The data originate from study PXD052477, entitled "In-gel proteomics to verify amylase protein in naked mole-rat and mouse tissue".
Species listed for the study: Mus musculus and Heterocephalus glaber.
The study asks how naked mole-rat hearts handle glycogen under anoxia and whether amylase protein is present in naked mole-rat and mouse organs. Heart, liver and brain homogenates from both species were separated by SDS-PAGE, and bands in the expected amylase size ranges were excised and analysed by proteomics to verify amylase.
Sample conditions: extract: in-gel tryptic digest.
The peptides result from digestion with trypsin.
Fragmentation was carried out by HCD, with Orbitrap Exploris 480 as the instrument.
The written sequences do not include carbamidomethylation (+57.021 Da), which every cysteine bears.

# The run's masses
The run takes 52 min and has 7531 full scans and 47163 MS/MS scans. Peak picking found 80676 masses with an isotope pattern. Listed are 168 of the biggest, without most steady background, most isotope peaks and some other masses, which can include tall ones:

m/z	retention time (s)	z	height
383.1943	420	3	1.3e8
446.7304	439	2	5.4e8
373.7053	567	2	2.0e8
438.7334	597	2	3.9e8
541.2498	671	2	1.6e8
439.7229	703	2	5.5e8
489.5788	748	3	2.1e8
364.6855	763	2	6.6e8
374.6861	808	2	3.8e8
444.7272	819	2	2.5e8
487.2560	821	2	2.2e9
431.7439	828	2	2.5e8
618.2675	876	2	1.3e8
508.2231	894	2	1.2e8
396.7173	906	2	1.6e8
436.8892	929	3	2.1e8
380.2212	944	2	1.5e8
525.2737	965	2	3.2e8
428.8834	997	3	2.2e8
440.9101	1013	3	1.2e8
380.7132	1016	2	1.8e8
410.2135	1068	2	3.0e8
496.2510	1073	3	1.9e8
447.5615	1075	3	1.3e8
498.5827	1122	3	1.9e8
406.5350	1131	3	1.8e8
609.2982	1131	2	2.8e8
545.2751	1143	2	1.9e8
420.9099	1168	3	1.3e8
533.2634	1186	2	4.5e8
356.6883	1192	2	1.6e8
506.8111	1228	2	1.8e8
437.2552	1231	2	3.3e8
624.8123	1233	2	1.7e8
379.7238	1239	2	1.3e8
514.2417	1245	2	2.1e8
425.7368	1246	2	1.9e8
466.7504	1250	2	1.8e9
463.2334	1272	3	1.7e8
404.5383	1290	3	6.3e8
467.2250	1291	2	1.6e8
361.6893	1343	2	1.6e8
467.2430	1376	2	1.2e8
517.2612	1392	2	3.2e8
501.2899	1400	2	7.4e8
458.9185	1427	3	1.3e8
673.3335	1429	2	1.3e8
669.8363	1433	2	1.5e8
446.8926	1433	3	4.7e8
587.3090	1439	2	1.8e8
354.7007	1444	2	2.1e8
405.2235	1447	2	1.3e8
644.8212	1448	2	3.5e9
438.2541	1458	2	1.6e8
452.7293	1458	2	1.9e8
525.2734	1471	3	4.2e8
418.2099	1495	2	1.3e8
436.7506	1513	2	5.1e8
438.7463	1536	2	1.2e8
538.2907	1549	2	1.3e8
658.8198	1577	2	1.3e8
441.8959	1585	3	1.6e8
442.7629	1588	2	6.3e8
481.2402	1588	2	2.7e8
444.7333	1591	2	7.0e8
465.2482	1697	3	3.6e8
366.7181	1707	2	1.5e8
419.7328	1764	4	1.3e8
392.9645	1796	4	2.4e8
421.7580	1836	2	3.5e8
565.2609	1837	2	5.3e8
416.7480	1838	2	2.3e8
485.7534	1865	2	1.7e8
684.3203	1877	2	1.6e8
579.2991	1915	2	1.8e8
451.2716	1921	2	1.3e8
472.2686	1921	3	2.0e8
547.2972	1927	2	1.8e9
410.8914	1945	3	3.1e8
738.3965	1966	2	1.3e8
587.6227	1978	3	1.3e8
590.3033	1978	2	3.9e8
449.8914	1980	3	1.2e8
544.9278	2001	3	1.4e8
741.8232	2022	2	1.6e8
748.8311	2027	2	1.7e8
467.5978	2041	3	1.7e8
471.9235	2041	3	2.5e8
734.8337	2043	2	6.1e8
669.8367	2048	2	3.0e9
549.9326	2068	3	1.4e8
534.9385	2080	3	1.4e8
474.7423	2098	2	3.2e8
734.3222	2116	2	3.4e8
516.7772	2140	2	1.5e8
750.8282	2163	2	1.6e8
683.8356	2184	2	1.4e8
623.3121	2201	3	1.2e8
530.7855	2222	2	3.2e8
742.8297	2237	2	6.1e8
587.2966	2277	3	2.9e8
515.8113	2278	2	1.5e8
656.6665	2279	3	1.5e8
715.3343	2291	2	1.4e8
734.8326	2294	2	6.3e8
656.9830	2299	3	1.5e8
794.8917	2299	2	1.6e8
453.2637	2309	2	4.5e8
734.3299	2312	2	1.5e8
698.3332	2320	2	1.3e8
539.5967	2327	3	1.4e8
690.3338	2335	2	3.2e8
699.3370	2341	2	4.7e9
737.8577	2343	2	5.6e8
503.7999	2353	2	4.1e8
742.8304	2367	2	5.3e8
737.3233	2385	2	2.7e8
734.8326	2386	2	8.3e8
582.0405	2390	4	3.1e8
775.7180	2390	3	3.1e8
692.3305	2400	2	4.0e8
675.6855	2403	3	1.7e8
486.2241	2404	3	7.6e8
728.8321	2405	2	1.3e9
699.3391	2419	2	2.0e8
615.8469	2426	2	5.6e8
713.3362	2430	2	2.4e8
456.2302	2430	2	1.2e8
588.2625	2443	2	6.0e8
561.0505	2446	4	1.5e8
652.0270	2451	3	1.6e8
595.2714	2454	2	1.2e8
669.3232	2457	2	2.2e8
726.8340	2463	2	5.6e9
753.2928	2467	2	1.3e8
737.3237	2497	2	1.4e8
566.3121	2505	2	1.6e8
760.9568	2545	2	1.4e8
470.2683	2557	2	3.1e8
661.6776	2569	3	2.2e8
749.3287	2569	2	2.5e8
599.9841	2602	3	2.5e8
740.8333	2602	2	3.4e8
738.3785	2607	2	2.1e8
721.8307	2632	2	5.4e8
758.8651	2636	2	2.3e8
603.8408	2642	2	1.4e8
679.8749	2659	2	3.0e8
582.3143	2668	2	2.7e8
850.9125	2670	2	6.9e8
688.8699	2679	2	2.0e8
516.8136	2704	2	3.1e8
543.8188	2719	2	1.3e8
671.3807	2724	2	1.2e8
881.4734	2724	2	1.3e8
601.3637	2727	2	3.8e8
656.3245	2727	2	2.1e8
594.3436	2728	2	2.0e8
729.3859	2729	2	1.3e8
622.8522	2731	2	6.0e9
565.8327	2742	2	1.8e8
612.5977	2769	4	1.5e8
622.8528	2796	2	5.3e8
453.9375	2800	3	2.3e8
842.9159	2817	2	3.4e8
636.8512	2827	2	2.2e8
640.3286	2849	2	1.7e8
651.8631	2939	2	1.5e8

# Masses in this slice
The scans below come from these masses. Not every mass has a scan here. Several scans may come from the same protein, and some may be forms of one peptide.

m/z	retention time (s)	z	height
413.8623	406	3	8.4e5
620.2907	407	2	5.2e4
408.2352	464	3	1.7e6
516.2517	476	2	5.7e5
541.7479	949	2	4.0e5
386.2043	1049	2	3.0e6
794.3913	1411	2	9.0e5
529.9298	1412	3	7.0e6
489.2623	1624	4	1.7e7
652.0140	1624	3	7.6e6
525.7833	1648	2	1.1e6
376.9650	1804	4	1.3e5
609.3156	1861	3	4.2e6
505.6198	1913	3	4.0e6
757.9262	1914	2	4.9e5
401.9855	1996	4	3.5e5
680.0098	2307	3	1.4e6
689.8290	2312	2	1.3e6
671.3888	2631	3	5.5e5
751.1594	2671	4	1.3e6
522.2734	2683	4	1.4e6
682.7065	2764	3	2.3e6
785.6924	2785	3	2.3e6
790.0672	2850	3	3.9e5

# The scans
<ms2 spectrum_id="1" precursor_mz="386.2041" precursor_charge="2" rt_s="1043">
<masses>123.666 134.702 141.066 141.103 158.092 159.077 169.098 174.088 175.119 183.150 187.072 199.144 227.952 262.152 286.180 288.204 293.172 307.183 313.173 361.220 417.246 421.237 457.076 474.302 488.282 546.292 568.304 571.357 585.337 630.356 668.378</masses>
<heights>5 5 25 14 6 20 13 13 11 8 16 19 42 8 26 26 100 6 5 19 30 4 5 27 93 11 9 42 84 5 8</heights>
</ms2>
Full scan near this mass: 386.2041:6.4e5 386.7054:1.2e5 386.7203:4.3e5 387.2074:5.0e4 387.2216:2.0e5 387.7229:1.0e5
Assignments: 175.119 = y1, 288.204 = y2, 417.246 = y3, 488.282 = y4, 585.337 = y5, 293.172 = y5++, 187.072 = b2, 158.092 = y1-NH3, 568.304 = y5-NH3, 159.077 = a2, 141.103 = internal PA-CO, 169.098 = internal PA
Best candidate: ADPAELR
Confidence in the match: probable
From: Electrogenic aspartate/glutamate antiporter SLC25A13, mitochondrial (Slc25a13, A0AAX6PXW7, Heterocephalus glaber)

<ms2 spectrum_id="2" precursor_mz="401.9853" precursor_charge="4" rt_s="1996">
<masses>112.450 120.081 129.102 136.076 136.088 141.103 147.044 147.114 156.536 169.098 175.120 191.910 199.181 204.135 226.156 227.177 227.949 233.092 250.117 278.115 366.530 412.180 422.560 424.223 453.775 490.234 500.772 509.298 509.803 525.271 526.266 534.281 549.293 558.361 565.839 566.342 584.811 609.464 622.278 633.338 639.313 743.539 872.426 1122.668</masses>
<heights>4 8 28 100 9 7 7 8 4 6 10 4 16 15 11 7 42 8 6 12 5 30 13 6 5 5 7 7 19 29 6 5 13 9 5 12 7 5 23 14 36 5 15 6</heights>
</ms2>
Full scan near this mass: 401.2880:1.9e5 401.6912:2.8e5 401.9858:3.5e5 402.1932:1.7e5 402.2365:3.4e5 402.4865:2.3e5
Assignments: 147.114 = y1, 424.223 = y4, 872.426 = y8, 500.772 = y9++, 549.293 = y10++, 366.530 = y10+++, 584.811 = y11++, 633.338 = y12++, 422.560 = y12+++, 227.177 = b2, 129.102 = y1-H2O, 199.181 = a2, 278.115 = internal GGY, 136.076 = imm. Y
Best candidate: IILPAPKPDHVGGYK
Confidence in the match: confident
From: Electrogenic aspartate/glutamate antiporter SLC25A13, mitochondrial (Slc25a13, A0AAX6PXW7, Heterocephalus glaber)

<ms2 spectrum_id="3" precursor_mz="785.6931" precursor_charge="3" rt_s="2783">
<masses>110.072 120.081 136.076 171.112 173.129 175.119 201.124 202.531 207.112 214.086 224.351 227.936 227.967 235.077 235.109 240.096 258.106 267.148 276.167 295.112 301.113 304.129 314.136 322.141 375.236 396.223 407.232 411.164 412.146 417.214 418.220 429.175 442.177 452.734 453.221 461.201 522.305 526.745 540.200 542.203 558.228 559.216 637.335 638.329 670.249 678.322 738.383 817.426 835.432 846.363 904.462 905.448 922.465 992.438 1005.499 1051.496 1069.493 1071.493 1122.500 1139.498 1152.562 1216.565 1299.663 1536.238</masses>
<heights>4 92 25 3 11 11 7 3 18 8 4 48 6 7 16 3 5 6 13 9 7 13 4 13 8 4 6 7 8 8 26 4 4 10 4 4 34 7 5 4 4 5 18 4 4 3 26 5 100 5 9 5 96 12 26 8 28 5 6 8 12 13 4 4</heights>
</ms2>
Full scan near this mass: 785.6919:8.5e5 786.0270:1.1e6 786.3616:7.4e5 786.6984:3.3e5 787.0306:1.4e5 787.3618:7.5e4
Assignments: 175.119 = y1, 276.167 = y2, 375.236 = y3, 522.305 = y4, 637.335 = y5, 738.383 = y6, 835.432 = y7, 418.220 = y7++, 922.465 = y8, 1069.493 = y9, 1216.565 = y10, 235.109 = b2, 322.141 = b3, 992.438 = b9, 1139.498 = b10, 817.426 = y7-H2O, 904.462 = y8-H2O, 905.448 = y8-NH3, 452.734 = y8-H2O++, 453.221 = y8-NH3++, 1005.499 = y9-CH4SO, 1051.496 = y9-H2O, 526.745 = y9-NH3++, 304.129 = b3-H2O, 417.214 = b4-H2O, 846.363 = b8-NH3, 207.112 = a2, 173.129 = internal SI-CO, 201.124 = internal SI, 235.077 = internal M(ox)S, 295.112 = internal FM(ox), 301.113 = internal NGE, 314.136 = internal PTD, 429.175 = internal EQNG, 442.177 = internal FFM(ox), 461.201 = internal PTDF, 120.081 = imm. F, 136.076 = imm. Y
Best candidate: YASIEQNGEFFM(ox)SPTDFVTR
Confidence in the match: confident
From: Electrogenic aspartate/glutamate antiporter SLC25A13, mitochondrial (Slc25a13, A0AAX6PXW7, Heterocephalus glaber)

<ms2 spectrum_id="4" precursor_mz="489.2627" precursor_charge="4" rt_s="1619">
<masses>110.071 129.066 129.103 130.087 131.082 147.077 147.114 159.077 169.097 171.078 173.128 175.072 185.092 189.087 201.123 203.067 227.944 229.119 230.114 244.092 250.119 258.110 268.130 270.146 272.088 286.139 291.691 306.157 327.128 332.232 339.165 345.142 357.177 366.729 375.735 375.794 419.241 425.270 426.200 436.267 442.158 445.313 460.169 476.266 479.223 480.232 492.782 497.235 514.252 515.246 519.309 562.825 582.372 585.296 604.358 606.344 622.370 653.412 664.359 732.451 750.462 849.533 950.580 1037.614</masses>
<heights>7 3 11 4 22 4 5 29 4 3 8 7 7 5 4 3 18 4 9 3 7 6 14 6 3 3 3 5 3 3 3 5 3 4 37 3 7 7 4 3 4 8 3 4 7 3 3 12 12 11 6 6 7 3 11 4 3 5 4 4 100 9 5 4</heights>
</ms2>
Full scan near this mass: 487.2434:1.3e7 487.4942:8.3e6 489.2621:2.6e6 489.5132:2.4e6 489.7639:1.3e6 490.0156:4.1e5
Assignments: 147.114 = y1, 332.232 = y3, 445.313 = y4, 582.372 = y5, 291.691 = y5++, 653.412 = y6, 750.462 = y7, 375.735 = y7++, 849.533 = y8, 425.270 = y8++, 950.580 = y9, 1037.614 = y10, 519.309 = y10++, 562.825 = y11++, 606.344 = y12++, 159.077 = b2, 230.114 = b3, 515.246 = b6, 129.103 = y1-H2O, 130.087 = y1-NH3, 497.235 = b6-H2O, 131.082 = a2, 147.077 = internal SS-CO, 169.097 = internal AP, 171.078 = internal ST-H2O, 173.128 = internal TV-CO, 175.072 = internal SS, 185.092 = internal PS, 189.087 = internal ST, 201.123 = internal TV, 203.067 = internal DS, 229.119 = internal LD, 268.130 = internal PST-H2O, 286.139 = internal PST, 306.157 = internal PAH, 357.177 = internal APST, 419.241 = internal PAHL, 436.267 = internal HLGK, 476.266 = internal PAHLG, 514.252 = internal PSTLD, 604.358 = internal PAHLGK, 110.071 = imm. H
Best candidate: SAAPSTLDSSSTVPAHLGKK
Confidence in the match: confident
From: Signal recognition particle receptor subunit beta (Srprb, G5BQA8, Heterocephalus glaber)

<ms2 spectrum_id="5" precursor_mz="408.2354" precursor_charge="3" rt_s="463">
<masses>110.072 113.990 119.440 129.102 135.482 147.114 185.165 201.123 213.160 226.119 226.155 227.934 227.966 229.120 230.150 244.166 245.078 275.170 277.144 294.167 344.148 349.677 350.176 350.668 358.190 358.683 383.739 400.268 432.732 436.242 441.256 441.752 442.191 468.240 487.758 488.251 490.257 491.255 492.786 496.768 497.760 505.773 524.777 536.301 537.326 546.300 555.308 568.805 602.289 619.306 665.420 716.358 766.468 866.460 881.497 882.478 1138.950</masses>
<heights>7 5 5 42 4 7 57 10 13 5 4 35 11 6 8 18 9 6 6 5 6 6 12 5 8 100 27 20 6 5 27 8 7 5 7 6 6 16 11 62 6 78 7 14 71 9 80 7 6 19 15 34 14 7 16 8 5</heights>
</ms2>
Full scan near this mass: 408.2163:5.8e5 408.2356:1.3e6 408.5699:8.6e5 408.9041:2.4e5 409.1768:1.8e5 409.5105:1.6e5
Assignments: 147.114 = y1, 244.166 = y2, 400.268 = y3, 537.326 = y4, 665.420 = y5, 766.468 = y6, 383.739 = y6++, 881.497 = y7, 441.256 = y7++, 505.773 = y8++, 555.308 = y9++, 213.160 = b2, 129.102 = y1-H2O, 226.155 = y2-H2O, 496.768 = y8-H2O++, 546.300 = y9-H2O++, 185.165 = a2, 201.123 = internal VE-CO, 229.120 = internal VE, 230.150 = internal TK, 245.078 = internal ED, 294.167 = internal HR, 344.148 = internal VED, 110.072 = imm. H
Best candidate: LVEDTKHRPK
Confidence in the match: confident
From: Large ribosomal subunit protein bL9m (Mrpl9, Q99N94, Mus musculus)

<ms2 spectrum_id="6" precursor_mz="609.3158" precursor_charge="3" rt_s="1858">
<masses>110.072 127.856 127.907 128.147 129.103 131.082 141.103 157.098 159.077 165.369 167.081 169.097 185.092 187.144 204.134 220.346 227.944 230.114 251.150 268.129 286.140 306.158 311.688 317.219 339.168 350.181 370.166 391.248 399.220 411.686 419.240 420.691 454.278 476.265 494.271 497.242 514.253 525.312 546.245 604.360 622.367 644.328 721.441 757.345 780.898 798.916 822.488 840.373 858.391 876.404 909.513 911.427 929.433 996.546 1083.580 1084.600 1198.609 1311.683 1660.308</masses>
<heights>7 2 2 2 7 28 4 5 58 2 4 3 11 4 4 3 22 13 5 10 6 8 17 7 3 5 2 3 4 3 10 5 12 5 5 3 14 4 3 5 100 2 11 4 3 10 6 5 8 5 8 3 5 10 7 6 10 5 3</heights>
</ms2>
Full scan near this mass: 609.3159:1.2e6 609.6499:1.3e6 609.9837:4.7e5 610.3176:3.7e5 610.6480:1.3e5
Relative to scan 4, the neutral mass is about 128.10 Da lighter. Shared peaks include scan 4's b2 and b3. Shifted by that mass: that scan's y3 to 204.134 (y2 here), y4 to 317.219 (y3 here), y5 to 454.278 (y4 here), y6 to 525.312 (y5 here), y7 to 622.367 (y6 here).
Assignments: 204.134 = y2, 317.219 = y3, 454.278 = y4, 525.312 = y5, 622.367 = y6, 311.688 = y6++, 721.441 = y7, 822.488 = y8, 909.513 = y9, 996.546 = y10, 1083.580 = y11, 1198.609 = y12, 1311.683 = y13, 798.916 = y16++, 159.077 = b2, 230.114 = b3, 129.103 = y1-H2O, 497.242 = b6-H2O, 131.082 = a2, 141.103 = internal AP-CO, 157.098 = internal PS-CO, 167.081 = internal PS-H2O, 169.097 = internal AP, 185.092 = internal PS, 251.150 = internal HL, 268.129 = internal PST-H2O, 286.140 = internal PST, 306.158 = internal PAH, 419.240 = internal PAHL, 476.265 = internal PAHLG, 514.253 = internal PSTLD, 110.072 = imm. H
Best candidate: SAAPSTLDSSSTVPAHLGK
Confidence in the match: confident
From: Signal recognition particle receptor subunit beta (Srprb, G5BQA8, Heterocephalus glaber)

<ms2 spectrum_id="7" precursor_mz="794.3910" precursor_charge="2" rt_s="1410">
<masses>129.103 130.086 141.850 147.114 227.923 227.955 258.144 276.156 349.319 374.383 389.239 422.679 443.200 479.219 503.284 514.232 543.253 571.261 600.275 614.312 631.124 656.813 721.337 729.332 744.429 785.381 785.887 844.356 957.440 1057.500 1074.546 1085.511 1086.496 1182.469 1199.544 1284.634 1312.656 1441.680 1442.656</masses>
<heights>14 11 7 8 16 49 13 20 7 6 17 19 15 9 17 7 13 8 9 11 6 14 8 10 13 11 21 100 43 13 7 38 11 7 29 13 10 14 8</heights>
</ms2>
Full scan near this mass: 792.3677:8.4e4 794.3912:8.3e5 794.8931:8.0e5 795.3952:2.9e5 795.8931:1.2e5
Assignments: 147.114 = y1, 276.156 = y2, 389.239 = y3, 503.284 = y4, 744.429 = y6, 1074.546 = y10, 443.200 = b5, 514.232 = b6, 571.261 = b7, 729.332 = b9, 844.356 = b10, 422.679 = b10++, 957.440 = b11, 479.219 = b11++, 1085.511 = b12, 543.253 = b12++, 1199.544 = b13, 600.275 = b13++, 656.813 = b14++, 1441.680 = b15, 721.337 = b15++, 129.103 = y1-H2O, 130.086 = y1-NH3, 258.144 = y2-H2O, 614.312 = y5-NH3, 1057.500 = y10-NH3, 785.381 = precursor-H2O++, 785.887 = precursor-NH3++
Best candidate: GGRGDAGSADIQNLEK
Confidence in the match: confident
From: Signal recognition particle receptor subunit beta (Srprb, G5BQA8, Heterocephalus glaber)

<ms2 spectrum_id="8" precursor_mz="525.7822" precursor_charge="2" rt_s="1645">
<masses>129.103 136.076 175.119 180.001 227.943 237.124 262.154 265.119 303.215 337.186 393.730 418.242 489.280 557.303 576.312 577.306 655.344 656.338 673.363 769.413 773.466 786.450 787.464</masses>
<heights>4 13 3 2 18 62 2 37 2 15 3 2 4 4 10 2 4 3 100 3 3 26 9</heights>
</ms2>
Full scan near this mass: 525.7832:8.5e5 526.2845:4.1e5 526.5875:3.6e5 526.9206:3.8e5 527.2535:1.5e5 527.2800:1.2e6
Assignments: 175.119 = y1, 262.154 = y2, 418.242 = y4, 489.280 = y5, 576.312 = y6, 673.363 = y7, 337.186 = y7++, 786.450 = y8, 393.730 = y8++, 265.119 = b2, 656.338 = y7-NH3, 237.124 = a2, 136.076 = imm. Y
Best candidate: YTLPSAVGSR
Confidence in the match: probable
From: Biliverdin reductase A (GW7_05246, G5AV43, Heterocephalus glaber)

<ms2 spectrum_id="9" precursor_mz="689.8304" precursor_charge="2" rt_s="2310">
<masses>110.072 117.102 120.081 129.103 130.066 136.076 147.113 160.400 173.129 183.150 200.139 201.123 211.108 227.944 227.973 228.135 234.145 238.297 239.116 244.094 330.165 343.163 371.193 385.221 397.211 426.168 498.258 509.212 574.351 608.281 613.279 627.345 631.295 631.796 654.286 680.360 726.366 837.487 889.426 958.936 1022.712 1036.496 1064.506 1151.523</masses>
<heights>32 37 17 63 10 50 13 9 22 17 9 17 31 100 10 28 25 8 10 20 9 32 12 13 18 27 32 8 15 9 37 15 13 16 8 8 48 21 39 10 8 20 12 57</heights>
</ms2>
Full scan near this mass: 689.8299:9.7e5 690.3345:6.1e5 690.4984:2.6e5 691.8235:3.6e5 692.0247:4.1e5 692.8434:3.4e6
Assignments: 147.113 = y1, 234.145 = y2, 397.211 = y3, 498.258 = y4, 613.279 = y5, 726.366 = y6, 889.426 = y7, 1036.496 = y8, 1151.523 = y9, 228.135 = b2, 343.163 = b3, 129.103 = y1-H2O, 631.295 = y10-H2O++, 211.108 = b2-NH3, 200.139 = a2, 244.094 = internal QD, 330.165 = internal IDT, 426.168 = internal DFY, 120.081 = imm. F, 136.076 = imm. Y, 631.796 = y10-H2O++ M+1
Best candidate: VQDFYIDTYSK
Confidence in the match: confident
From: Tetraspanin (CD9, A0A0P6JFD7, Heterocephalus glaber)

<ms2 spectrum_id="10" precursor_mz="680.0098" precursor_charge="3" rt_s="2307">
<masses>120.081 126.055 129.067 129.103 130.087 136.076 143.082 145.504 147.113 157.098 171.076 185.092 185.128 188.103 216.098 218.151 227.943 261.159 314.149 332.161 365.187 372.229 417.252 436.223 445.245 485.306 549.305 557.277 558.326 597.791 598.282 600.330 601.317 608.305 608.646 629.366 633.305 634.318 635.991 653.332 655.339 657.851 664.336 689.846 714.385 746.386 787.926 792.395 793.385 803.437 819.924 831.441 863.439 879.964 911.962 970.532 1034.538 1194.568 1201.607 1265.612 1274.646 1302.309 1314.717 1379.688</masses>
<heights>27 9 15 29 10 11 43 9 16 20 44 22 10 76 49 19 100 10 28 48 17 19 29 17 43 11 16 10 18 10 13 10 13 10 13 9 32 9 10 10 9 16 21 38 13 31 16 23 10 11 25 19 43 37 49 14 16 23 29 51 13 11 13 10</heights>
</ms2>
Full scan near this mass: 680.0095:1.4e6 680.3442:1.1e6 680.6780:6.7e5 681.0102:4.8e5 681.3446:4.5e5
Assignments: 147.113 = y1, 218.151 = y2, 365.187 = y3, 436.223 = y4, 549.305 = y5, 664.336 = y6, 792.395 = y7, 1034.538 = y9, 1194.568 = y10, 597.791 = y10++, 1265.612 = y11, 633.305 = y11++, 689.846 = y12++, 746.386 = y13++, 819.924 = y14++, 863.439 = y15++, 911.962 = y16++, 216.098 = b2, 129.103 = y1-H2O, 130.087 = y1-NH3, 485.306 = y5-CH4SO, 970.532 = y9-CH4SO, 1201.607 = y11-CH4SO, 657.851 = y12-CH4SO++, 714.385 = y13-CH4SO++, 787.926 = y14-CH4SO++, 831.441 = y15-CH4SO++, 879.964 = y16-CH4SO++, 793.385 = b14-NH3++, 188.103 = a2, 157.098 = internal PS-CO, 185.092 = internal PS, 185.128 = internal IA, 261.159 = internal FL, 314.149 = internal PSF-H2O, 332.161 = internal PSF, 445.245 = internal PSFL, 558.326 = internal PSFLI, 629.366 = internal PSFLIA, 120.081 = imm. F
Best candidate: NTPSFLIACNKQDIAM(ox)AK
Confidence in the match: confident
From: Signal recognition particle receptor subunit beta (Srprb, G5BQA8, Heterocephalus glaber)

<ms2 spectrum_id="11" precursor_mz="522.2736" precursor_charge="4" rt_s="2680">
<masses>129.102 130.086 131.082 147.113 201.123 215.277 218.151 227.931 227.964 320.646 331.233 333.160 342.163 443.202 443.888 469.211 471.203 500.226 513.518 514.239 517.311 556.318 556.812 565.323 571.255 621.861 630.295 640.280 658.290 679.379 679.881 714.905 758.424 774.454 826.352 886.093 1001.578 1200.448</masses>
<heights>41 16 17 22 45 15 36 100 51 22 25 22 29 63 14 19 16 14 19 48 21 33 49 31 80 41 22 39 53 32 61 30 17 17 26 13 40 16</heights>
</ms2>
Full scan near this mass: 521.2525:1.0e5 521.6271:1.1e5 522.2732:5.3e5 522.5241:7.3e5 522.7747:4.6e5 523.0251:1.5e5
Compared with scan 7, the neutral mass is about 498.30 Da heavier. Shared peaks include that scan's b5, b6, b7 and y1. Shifted by that mass: that scan's y2 to 774.454 (y6 here), y4 to 1001.578 (y8 here).
Assignments: 147.113 = y1, 218.151 = y2, 331.233 = y3, 517.311 = y4, 774.454 = y6, 1001.578 = y8, 565.323 = y9++, 621.861 = y10++, 679.379 = y11++, 714.905 = y12++, 758.424 = y13++, 443.202 = b5, 514.239 = b6, 571.255 = b7, 658.290 = b8, 129.102 = y1-H2O, 130.086 = y1-NH3, 201.123 = y2-NH3, 556.318 = y9-H2O++, 556.812 = y9-NH3++, 640.280 = b8-H2O, 320.646 = b8-H2O++, 826.352 = b10-H2O, 630.295 = a8
Best candidate: GGRGDAGSADIQNLEKWLAK
Confidence in the match: confident
From: Signal recognition particle receptor subunit beta (Srprb, G5BQA8, Heterocephalus glaber)

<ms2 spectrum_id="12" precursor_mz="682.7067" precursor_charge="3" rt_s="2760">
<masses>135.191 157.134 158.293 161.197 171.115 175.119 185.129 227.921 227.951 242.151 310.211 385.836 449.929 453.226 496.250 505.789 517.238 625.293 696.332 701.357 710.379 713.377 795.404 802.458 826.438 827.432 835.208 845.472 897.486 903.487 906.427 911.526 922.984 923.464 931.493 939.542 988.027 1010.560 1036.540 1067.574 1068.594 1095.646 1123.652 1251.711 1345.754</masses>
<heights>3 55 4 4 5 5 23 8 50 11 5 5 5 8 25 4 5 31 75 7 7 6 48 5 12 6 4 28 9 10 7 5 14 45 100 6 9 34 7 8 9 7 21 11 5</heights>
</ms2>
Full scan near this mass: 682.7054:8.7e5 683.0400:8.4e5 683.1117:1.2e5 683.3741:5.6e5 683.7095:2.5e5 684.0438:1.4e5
Assignments: 175.119 = y1, 496.250 = y4, 625.293 = y5, 696.332 = y6, 795.404 = y7, 923.464 = y8, 1036.540 = y9, 1345.754 = y12, 845.472 = y15++, 931.493 = y17++, 988.027 = y18++, 185.129 = b2, 242.151 = b3, 701.357 = b7, 897.486 = b9, 1010.560 = b10, 505.789 = b10++, 1123.652 = b11, 1251.711 = b12, 906.427 = y8-NH3, 453.226 = y8-H2O++, 922.984 = y17-NH3++, 157.134 = a2, 171.115 = internal LG, 310.211 = internal PVL
Best candidate: ALGDSTRPVLLQVAESAYR
Confidence in the match: confident
From: Electrogenic aspartate/glutamate antiporter SLC25A13, mitochondrial (Slc25a13, A0AAX6PXW7, Heterocephalus glaber)

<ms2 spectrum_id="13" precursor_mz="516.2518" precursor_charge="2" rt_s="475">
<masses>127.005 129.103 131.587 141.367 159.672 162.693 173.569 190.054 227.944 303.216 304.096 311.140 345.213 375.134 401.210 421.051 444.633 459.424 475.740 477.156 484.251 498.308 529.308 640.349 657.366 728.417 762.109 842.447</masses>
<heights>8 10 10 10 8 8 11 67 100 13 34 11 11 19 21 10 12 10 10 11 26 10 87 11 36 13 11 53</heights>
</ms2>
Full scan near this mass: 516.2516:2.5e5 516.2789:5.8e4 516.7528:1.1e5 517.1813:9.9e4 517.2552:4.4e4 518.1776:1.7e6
Assignments: 303.216 = y2, 529.308 = y4, 657.366 = y5, 728.417 = y6, 842.447 = y7, 190.054 = b1, 304.096 = b2, 375.134 = b3, 129.103 = y1-H2O, 640.349 = y5-NH3, 484.251 = precursor-CH4SO++
Best candidate: (ac)-M(ox)NAQPERK
Confidence in the match: confident
From: Biliverdin reductase A (GW7_05246, G5AV43, Heterocephalus glaber)

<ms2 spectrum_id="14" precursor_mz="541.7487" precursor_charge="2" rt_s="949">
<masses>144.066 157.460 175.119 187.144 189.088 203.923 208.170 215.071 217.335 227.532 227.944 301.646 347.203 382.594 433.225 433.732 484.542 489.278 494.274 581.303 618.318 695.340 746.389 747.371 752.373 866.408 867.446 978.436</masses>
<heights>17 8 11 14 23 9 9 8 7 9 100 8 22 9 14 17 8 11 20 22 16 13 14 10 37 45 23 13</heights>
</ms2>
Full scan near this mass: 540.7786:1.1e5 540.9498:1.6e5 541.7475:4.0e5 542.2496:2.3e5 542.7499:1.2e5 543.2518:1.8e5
Assignments: 175.119 = y1, 347.203 = y3, 494.274 = y4, 581.303 = y5, 695.340 = y6, 752.373 = y7, 866.408 = y8, 189.088 = a2
Best candidate: DTNGNSFATR
Confidence in the match: confident
From: 40S ribosomal protein S4 (RPS4X, A0A0P6JF61, Heterocephalus glaber)

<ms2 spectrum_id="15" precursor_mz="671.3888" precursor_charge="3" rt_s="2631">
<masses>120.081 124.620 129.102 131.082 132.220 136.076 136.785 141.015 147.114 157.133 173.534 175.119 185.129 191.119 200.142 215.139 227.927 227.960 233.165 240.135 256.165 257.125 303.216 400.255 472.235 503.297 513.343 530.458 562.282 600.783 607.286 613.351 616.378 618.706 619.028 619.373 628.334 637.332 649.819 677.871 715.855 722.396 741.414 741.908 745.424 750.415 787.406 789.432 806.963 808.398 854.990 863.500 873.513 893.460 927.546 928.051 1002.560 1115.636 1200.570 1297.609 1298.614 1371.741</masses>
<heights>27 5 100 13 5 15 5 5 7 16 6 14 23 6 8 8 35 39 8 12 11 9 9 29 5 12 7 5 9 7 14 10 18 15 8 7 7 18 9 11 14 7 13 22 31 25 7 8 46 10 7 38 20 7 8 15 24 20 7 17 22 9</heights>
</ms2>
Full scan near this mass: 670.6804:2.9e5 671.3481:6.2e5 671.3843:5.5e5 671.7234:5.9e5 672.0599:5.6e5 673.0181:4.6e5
Assignments: 175.119 = y1, 503.297 = y4, 616.378 = y5, 745.424 = y6, 873.513 = y7, 1002.560 = y8, 1115.636 = y9, 1371.741 = y11, 750.415 = y12++, 806.963 = y13++, 863.500 = y14++, 927.546 = y15++, 400.255 = b4, 513.343 = b5, 613.351 = y10-H2O++, 677.871 = y11-NH3++, 741.414 = y12-H2O++, 741.908 = y12-NH3++, 854.990 = y14-NH3++, 131.082 = a2, 928.051 = y15++ M+1
Best candidate: SAKLIQQQLEKELNTLR
Confidence in the match: confident
From: Signal recognition particle receptor subunit beta (Srprb, G5BQA8, Heterocephalus glaber)

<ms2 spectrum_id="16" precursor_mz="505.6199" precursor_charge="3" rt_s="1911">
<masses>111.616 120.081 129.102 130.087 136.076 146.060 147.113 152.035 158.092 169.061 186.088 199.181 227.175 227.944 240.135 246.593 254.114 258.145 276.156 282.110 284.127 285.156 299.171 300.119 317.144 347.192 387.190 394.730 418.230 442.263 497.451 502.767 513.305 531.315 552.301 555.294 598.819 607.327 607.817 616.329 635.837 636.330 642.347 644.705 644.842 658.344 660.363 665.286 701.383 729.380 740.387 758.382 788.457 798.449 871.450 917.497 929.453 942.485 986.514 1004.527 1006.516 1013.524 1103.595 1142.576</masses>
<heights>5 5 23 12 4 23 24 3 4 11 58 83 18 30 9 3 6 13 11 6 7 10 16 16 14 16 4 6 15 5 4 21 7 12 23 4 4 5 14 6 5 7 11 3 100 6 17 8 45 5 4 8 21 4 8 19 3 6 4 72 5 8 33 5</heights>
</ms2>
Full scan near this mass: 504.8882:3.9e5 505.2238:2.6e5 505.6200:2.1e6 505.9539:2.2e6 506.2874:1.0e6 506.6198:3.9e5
Assignments: 147.113 = y1, 276.156 = y2, 347.192 = y3, 418.230 = y4, 531.315 = y5, 660.363 = y6, 788.457 = y7, 394.730 = y7++, 917.497 = y8, 1004.527 = y9, 502.767 = y9++, 1103.595 = y10, 552.301 = y10++, 616.329 = y11++, 644.842 = y12++, 701.383 = y13++, 227.175 = b2, 129.102 = y1-H2O, 130.087 = y1-NH3, 258.145 = y2-H2O, 513.305 = y5-H2O, 642.347 = y6-H2O, 986.514 = y9-H2O, 607.327 = y11-H2O++, 607.817 = y11-NH3++, 635.837 = y12-H2O++, 636.330 = y12-NH3++, 199.181 = a2, 158.092 = internal GQ-CO, 186.088 = internal GQ, 285.156 = internal GQV, 299.171 = internal LGQ, 387.190 = internal EKE
Best candidate: LLGQVSEKELAAEK
Confidence in the match: confident
From: Biliverdin reductase A (GW7_05246, G5AV43, Heterocephalus glaber)

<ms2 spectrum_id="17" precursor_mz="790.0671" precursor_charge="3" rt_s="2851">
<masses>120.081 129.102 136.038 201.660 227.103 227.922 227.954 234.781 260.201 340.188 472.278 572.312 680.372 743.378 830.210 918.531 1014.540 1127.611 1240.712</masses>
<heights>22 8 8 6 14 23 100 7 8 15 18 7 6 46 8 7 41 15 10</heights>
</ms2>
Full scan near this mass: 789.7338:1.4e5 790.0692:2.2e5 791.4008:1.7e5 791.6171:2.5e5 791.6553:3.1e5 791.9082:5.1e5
Assignments: no ion series assigned
Best candidate: not identified

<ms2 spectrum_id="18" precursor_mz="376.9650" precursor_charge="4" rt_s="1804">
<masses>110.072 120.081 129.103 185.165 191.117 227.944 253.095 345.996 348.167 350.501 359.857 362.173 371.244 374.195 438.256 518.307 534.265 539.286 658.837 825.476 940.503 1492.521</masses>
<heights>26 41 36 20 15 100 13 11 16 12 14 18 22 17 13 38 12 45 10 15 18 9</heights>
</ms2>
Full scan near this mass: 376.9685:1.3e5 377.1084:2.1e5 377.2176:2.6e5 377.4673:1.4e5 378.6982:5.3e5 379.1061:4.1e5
Assignments: no ion series assigned
Best candidate: no confident match

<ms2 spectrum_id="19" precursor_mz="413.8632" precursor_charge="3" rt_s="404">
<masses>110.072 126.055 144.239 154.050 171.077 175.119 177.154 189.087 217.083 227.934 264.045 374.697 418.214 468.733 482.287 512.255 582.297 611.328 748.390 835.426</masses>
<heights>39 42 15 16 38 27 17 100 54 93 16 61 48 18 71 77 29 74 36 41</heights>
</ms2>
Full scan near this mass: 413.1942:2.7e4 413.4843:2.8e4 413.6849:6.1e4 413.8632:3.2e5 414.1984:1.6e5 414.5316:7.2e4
Assignments: 175.119 = y1, 482.287 = y4, 611.328 = y5, 748.390 = y6, 374.697 = y6++, 835.426 = y7, 418.214 = y7++, 468.733 = y8++, 512.255 = y9++, 217.083 = b2, 189.087 = a2, 110.072 = imm. H
Best candidate: SESTSHEGHIR
Confidence in the match: confident
From: Biliverdin reductase A (GW7_05246, G5AV43, Heterocephalus glaber)

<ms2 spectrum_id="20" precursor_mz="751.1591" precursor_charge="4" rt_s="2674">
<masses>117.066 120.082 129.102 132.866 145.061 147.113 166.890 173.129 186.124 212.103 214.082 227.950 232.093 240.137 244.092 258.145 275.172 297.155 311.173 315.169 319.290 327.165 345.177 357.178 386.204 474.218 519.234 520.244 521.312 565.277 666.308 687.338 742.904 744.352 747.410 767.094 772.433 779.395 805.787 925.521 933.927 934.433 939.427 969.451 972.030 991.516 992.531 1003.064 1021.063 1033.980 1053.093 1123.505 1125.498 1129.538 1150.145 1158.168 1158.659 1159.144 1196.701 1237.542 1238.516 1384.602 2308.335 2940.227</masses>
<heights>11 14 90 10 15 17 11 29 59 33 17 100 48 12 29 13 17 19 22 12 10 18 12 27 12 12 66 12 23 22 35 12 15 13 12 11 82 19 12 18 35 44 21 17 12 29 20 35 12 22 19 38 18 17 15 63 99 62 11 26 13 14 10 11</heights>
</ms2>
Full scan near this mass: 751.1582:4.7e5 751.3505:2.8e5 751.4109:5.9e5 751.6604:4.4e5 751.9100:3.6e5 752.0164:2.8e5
Assignments: 147.113 = y1, 275.172 = y2, 521.312 = y4, 991.516 = y8, 1003.064 = y17++, 772.433 = y20+++, 145.061 = b2, 232.093 = b3, 345.177 = b4, 474.218 = b5, 687.338 = b7, 129.102 = y1-H2O, 258.145 = y2-NH3, 214.082 = b3-H2O, 327.165 = b4-H2O, 117.066 = a2, 311.173 = internal NVP, 357.178 = internal LEN, 120.082 = imm. F
Best candidate: SGSLENVPNVGVNKNIFLKDQNIFVQK
Confidence in the match: probable
From: Biliverdin reductase A (GW7_05246, G5AV43, Heterocephalus glaber)
Probable co-eluting peptide: GKEAPFTHFNPSCLFPSCR (3+, m/z 751.35): 186.124 = b2, 315.169 = b3, 386.204 = b4, 519.234 = y4, 666.308 = y5, 1123.505 = y9, 1129.538 = b10, 1237.542 = y10

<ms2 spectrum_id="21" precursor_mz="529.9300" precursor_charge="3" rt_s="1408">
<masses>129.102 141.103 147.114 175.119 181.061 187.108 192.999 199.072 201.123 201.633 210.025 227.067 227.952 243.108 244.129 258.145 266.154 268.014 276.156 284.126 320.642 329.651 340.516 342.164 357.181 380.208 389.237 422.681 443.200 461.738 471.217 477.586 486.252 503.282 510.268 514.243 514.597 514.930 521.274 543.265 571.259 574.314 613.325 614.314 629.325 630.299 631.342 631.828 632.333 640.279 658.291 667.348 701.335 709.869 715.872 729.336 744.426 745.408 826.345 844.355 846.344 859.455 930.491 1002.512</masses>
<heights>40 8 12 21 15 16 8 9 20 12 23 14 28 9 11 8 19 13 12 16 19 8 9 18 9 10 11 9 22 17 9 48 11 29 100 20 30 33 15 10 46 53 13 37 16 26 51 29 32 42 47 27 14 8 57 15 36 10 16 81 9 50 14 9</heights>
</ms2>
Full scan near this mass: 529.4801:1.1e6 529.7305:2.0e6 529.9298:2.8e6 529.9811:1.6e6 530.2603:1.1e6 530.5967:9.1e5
Same neutral mass as scan 7, at another charge and at about the same time. The peaks in common include that scan's b9, b10, b10++, y1, y2, y3, y4 and y6.
Assignments: 147.114 = y1, 276.156 = y2, 389.237 = y3, 503.282 = y4, 631.342 = y5, 744.426 = y6, 859.455 = y7, 930.491 = y8, 443.200 = b5, 514.243 = b6, 571.259 = b7, 658.291 = b8, 329.651 = b8++, 729.336 = b9, 844.355 = b10, 422.681 = b10++, 129.102 = y1-H2O, 258.145 = y2-H2O, 486.252 = y4-NH3, 614.314 = y5-NH3, 640.279 = b8-H2O, 320.642 = b8-H2O++, 826.345 = b10-H2O, 543.265 = a7, 630.299 = a8, 701.335 = a9, 243.108 = internal QN
Best candidate: GGRGDAGSADIQNLEK
Confidence in the match: confident
From: Signal recognition particle receptor subunit beta (Srprb, G5BQA8, Heterocephalus glaber)

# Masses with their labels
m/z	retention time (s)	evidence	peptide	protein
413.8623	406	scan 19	SESTSHEGHIR	Biliverdin reductase A (G5AV43)
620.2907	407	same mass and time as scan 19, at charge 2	SESTSHEGHIR	Biliverdin reductase A (G5AV43)
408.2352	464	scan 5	LVEDTKHRPK	Mrpl9
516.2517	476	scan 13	(ac)-M(ox)NAQPERK	Biliverdin reductase A (G5AV43)
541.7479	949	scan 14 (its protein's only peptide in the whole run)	DTNGNSFATR	RPS4X (rests on one peptide)
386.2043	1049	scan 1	ADPAELR	Slc25a13
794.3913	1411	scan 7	GGRGDAGSADIQNLEK	Srprb
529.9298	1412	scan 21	GGRGDAGSADIQNLEK	Srprb
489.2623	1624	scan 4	SAAPSTLDSSSTVPAHLGKK	Srprb
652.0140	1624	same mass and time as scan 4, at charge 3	SAAPSTLDSSSTVPAHLGKK	Srprb
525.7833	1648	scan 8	YTLPSAVGSR	Biliverdin reductase A (G5AV43)
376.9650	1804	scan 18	no label	-
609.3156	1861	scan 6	SAAPSTLDSSSTVPAHLGK	Srprb
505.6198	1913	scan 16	LLGQVSEKELAAEK	Biliverdin reductase A (G5AV43)
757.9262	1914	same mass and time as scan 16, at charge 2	LLGQVSEKELAAEK	Biliverdin reductase A (G5AV43)
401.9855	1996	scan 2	IILPAPKPDHVGGYK	Slc25a13
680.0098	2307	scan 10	NTPSFLIACNKQDIAM(ox)AK	Srprb
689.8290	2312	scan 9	VQDFYIDTYSK	CD9
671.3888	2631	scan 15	SAKLIQQQLEKELNTLR	Srprb
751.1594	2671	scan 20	SGSLENVPNVGVNKNIFLKDQNIFVQK	Biliverdin reductase A (G5AV43)
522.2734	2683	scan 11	GGRGDAGSADIQNLEKWLAK	Srprb
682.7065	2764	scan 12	ALGDSTRPVLLQVAESAYR	Slc25a13
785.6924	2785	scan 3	YASIEQNGEFFM(ox)SPTDFVTR	Slc25a13
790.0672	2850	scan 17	no label	-

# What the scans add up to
- Scans 1, 2, 3 and 12: 4 peptides of Electrogenic aspartate/glutamate antiporter SLC25A13, mitochondrial (Slc25a13, A0AAX6PXW7, Heterocephalus glaber). These scans cover residues 12-18, 24-43, 314-332 and 628-642 of its 677 residues.
- Scans 4, 6, 7, 10, 11, 15 and 21: 6 peptides of Signal recognition particle receptor subunit beta (Srprb, G5BQA8, Heterocephalus glaber). These scans cover residues 171-205, 209-228 and 250-269 of its 271 residues.
- Scans 8, 13, 16, 19 and 20: 5 peptides of Biliverdin reductase A (GW7_05246, G5AV43, Heterocephalus glaber). These scans cover residues 79-86, 153-163, 245-254 and 339-379 of its 400 residues.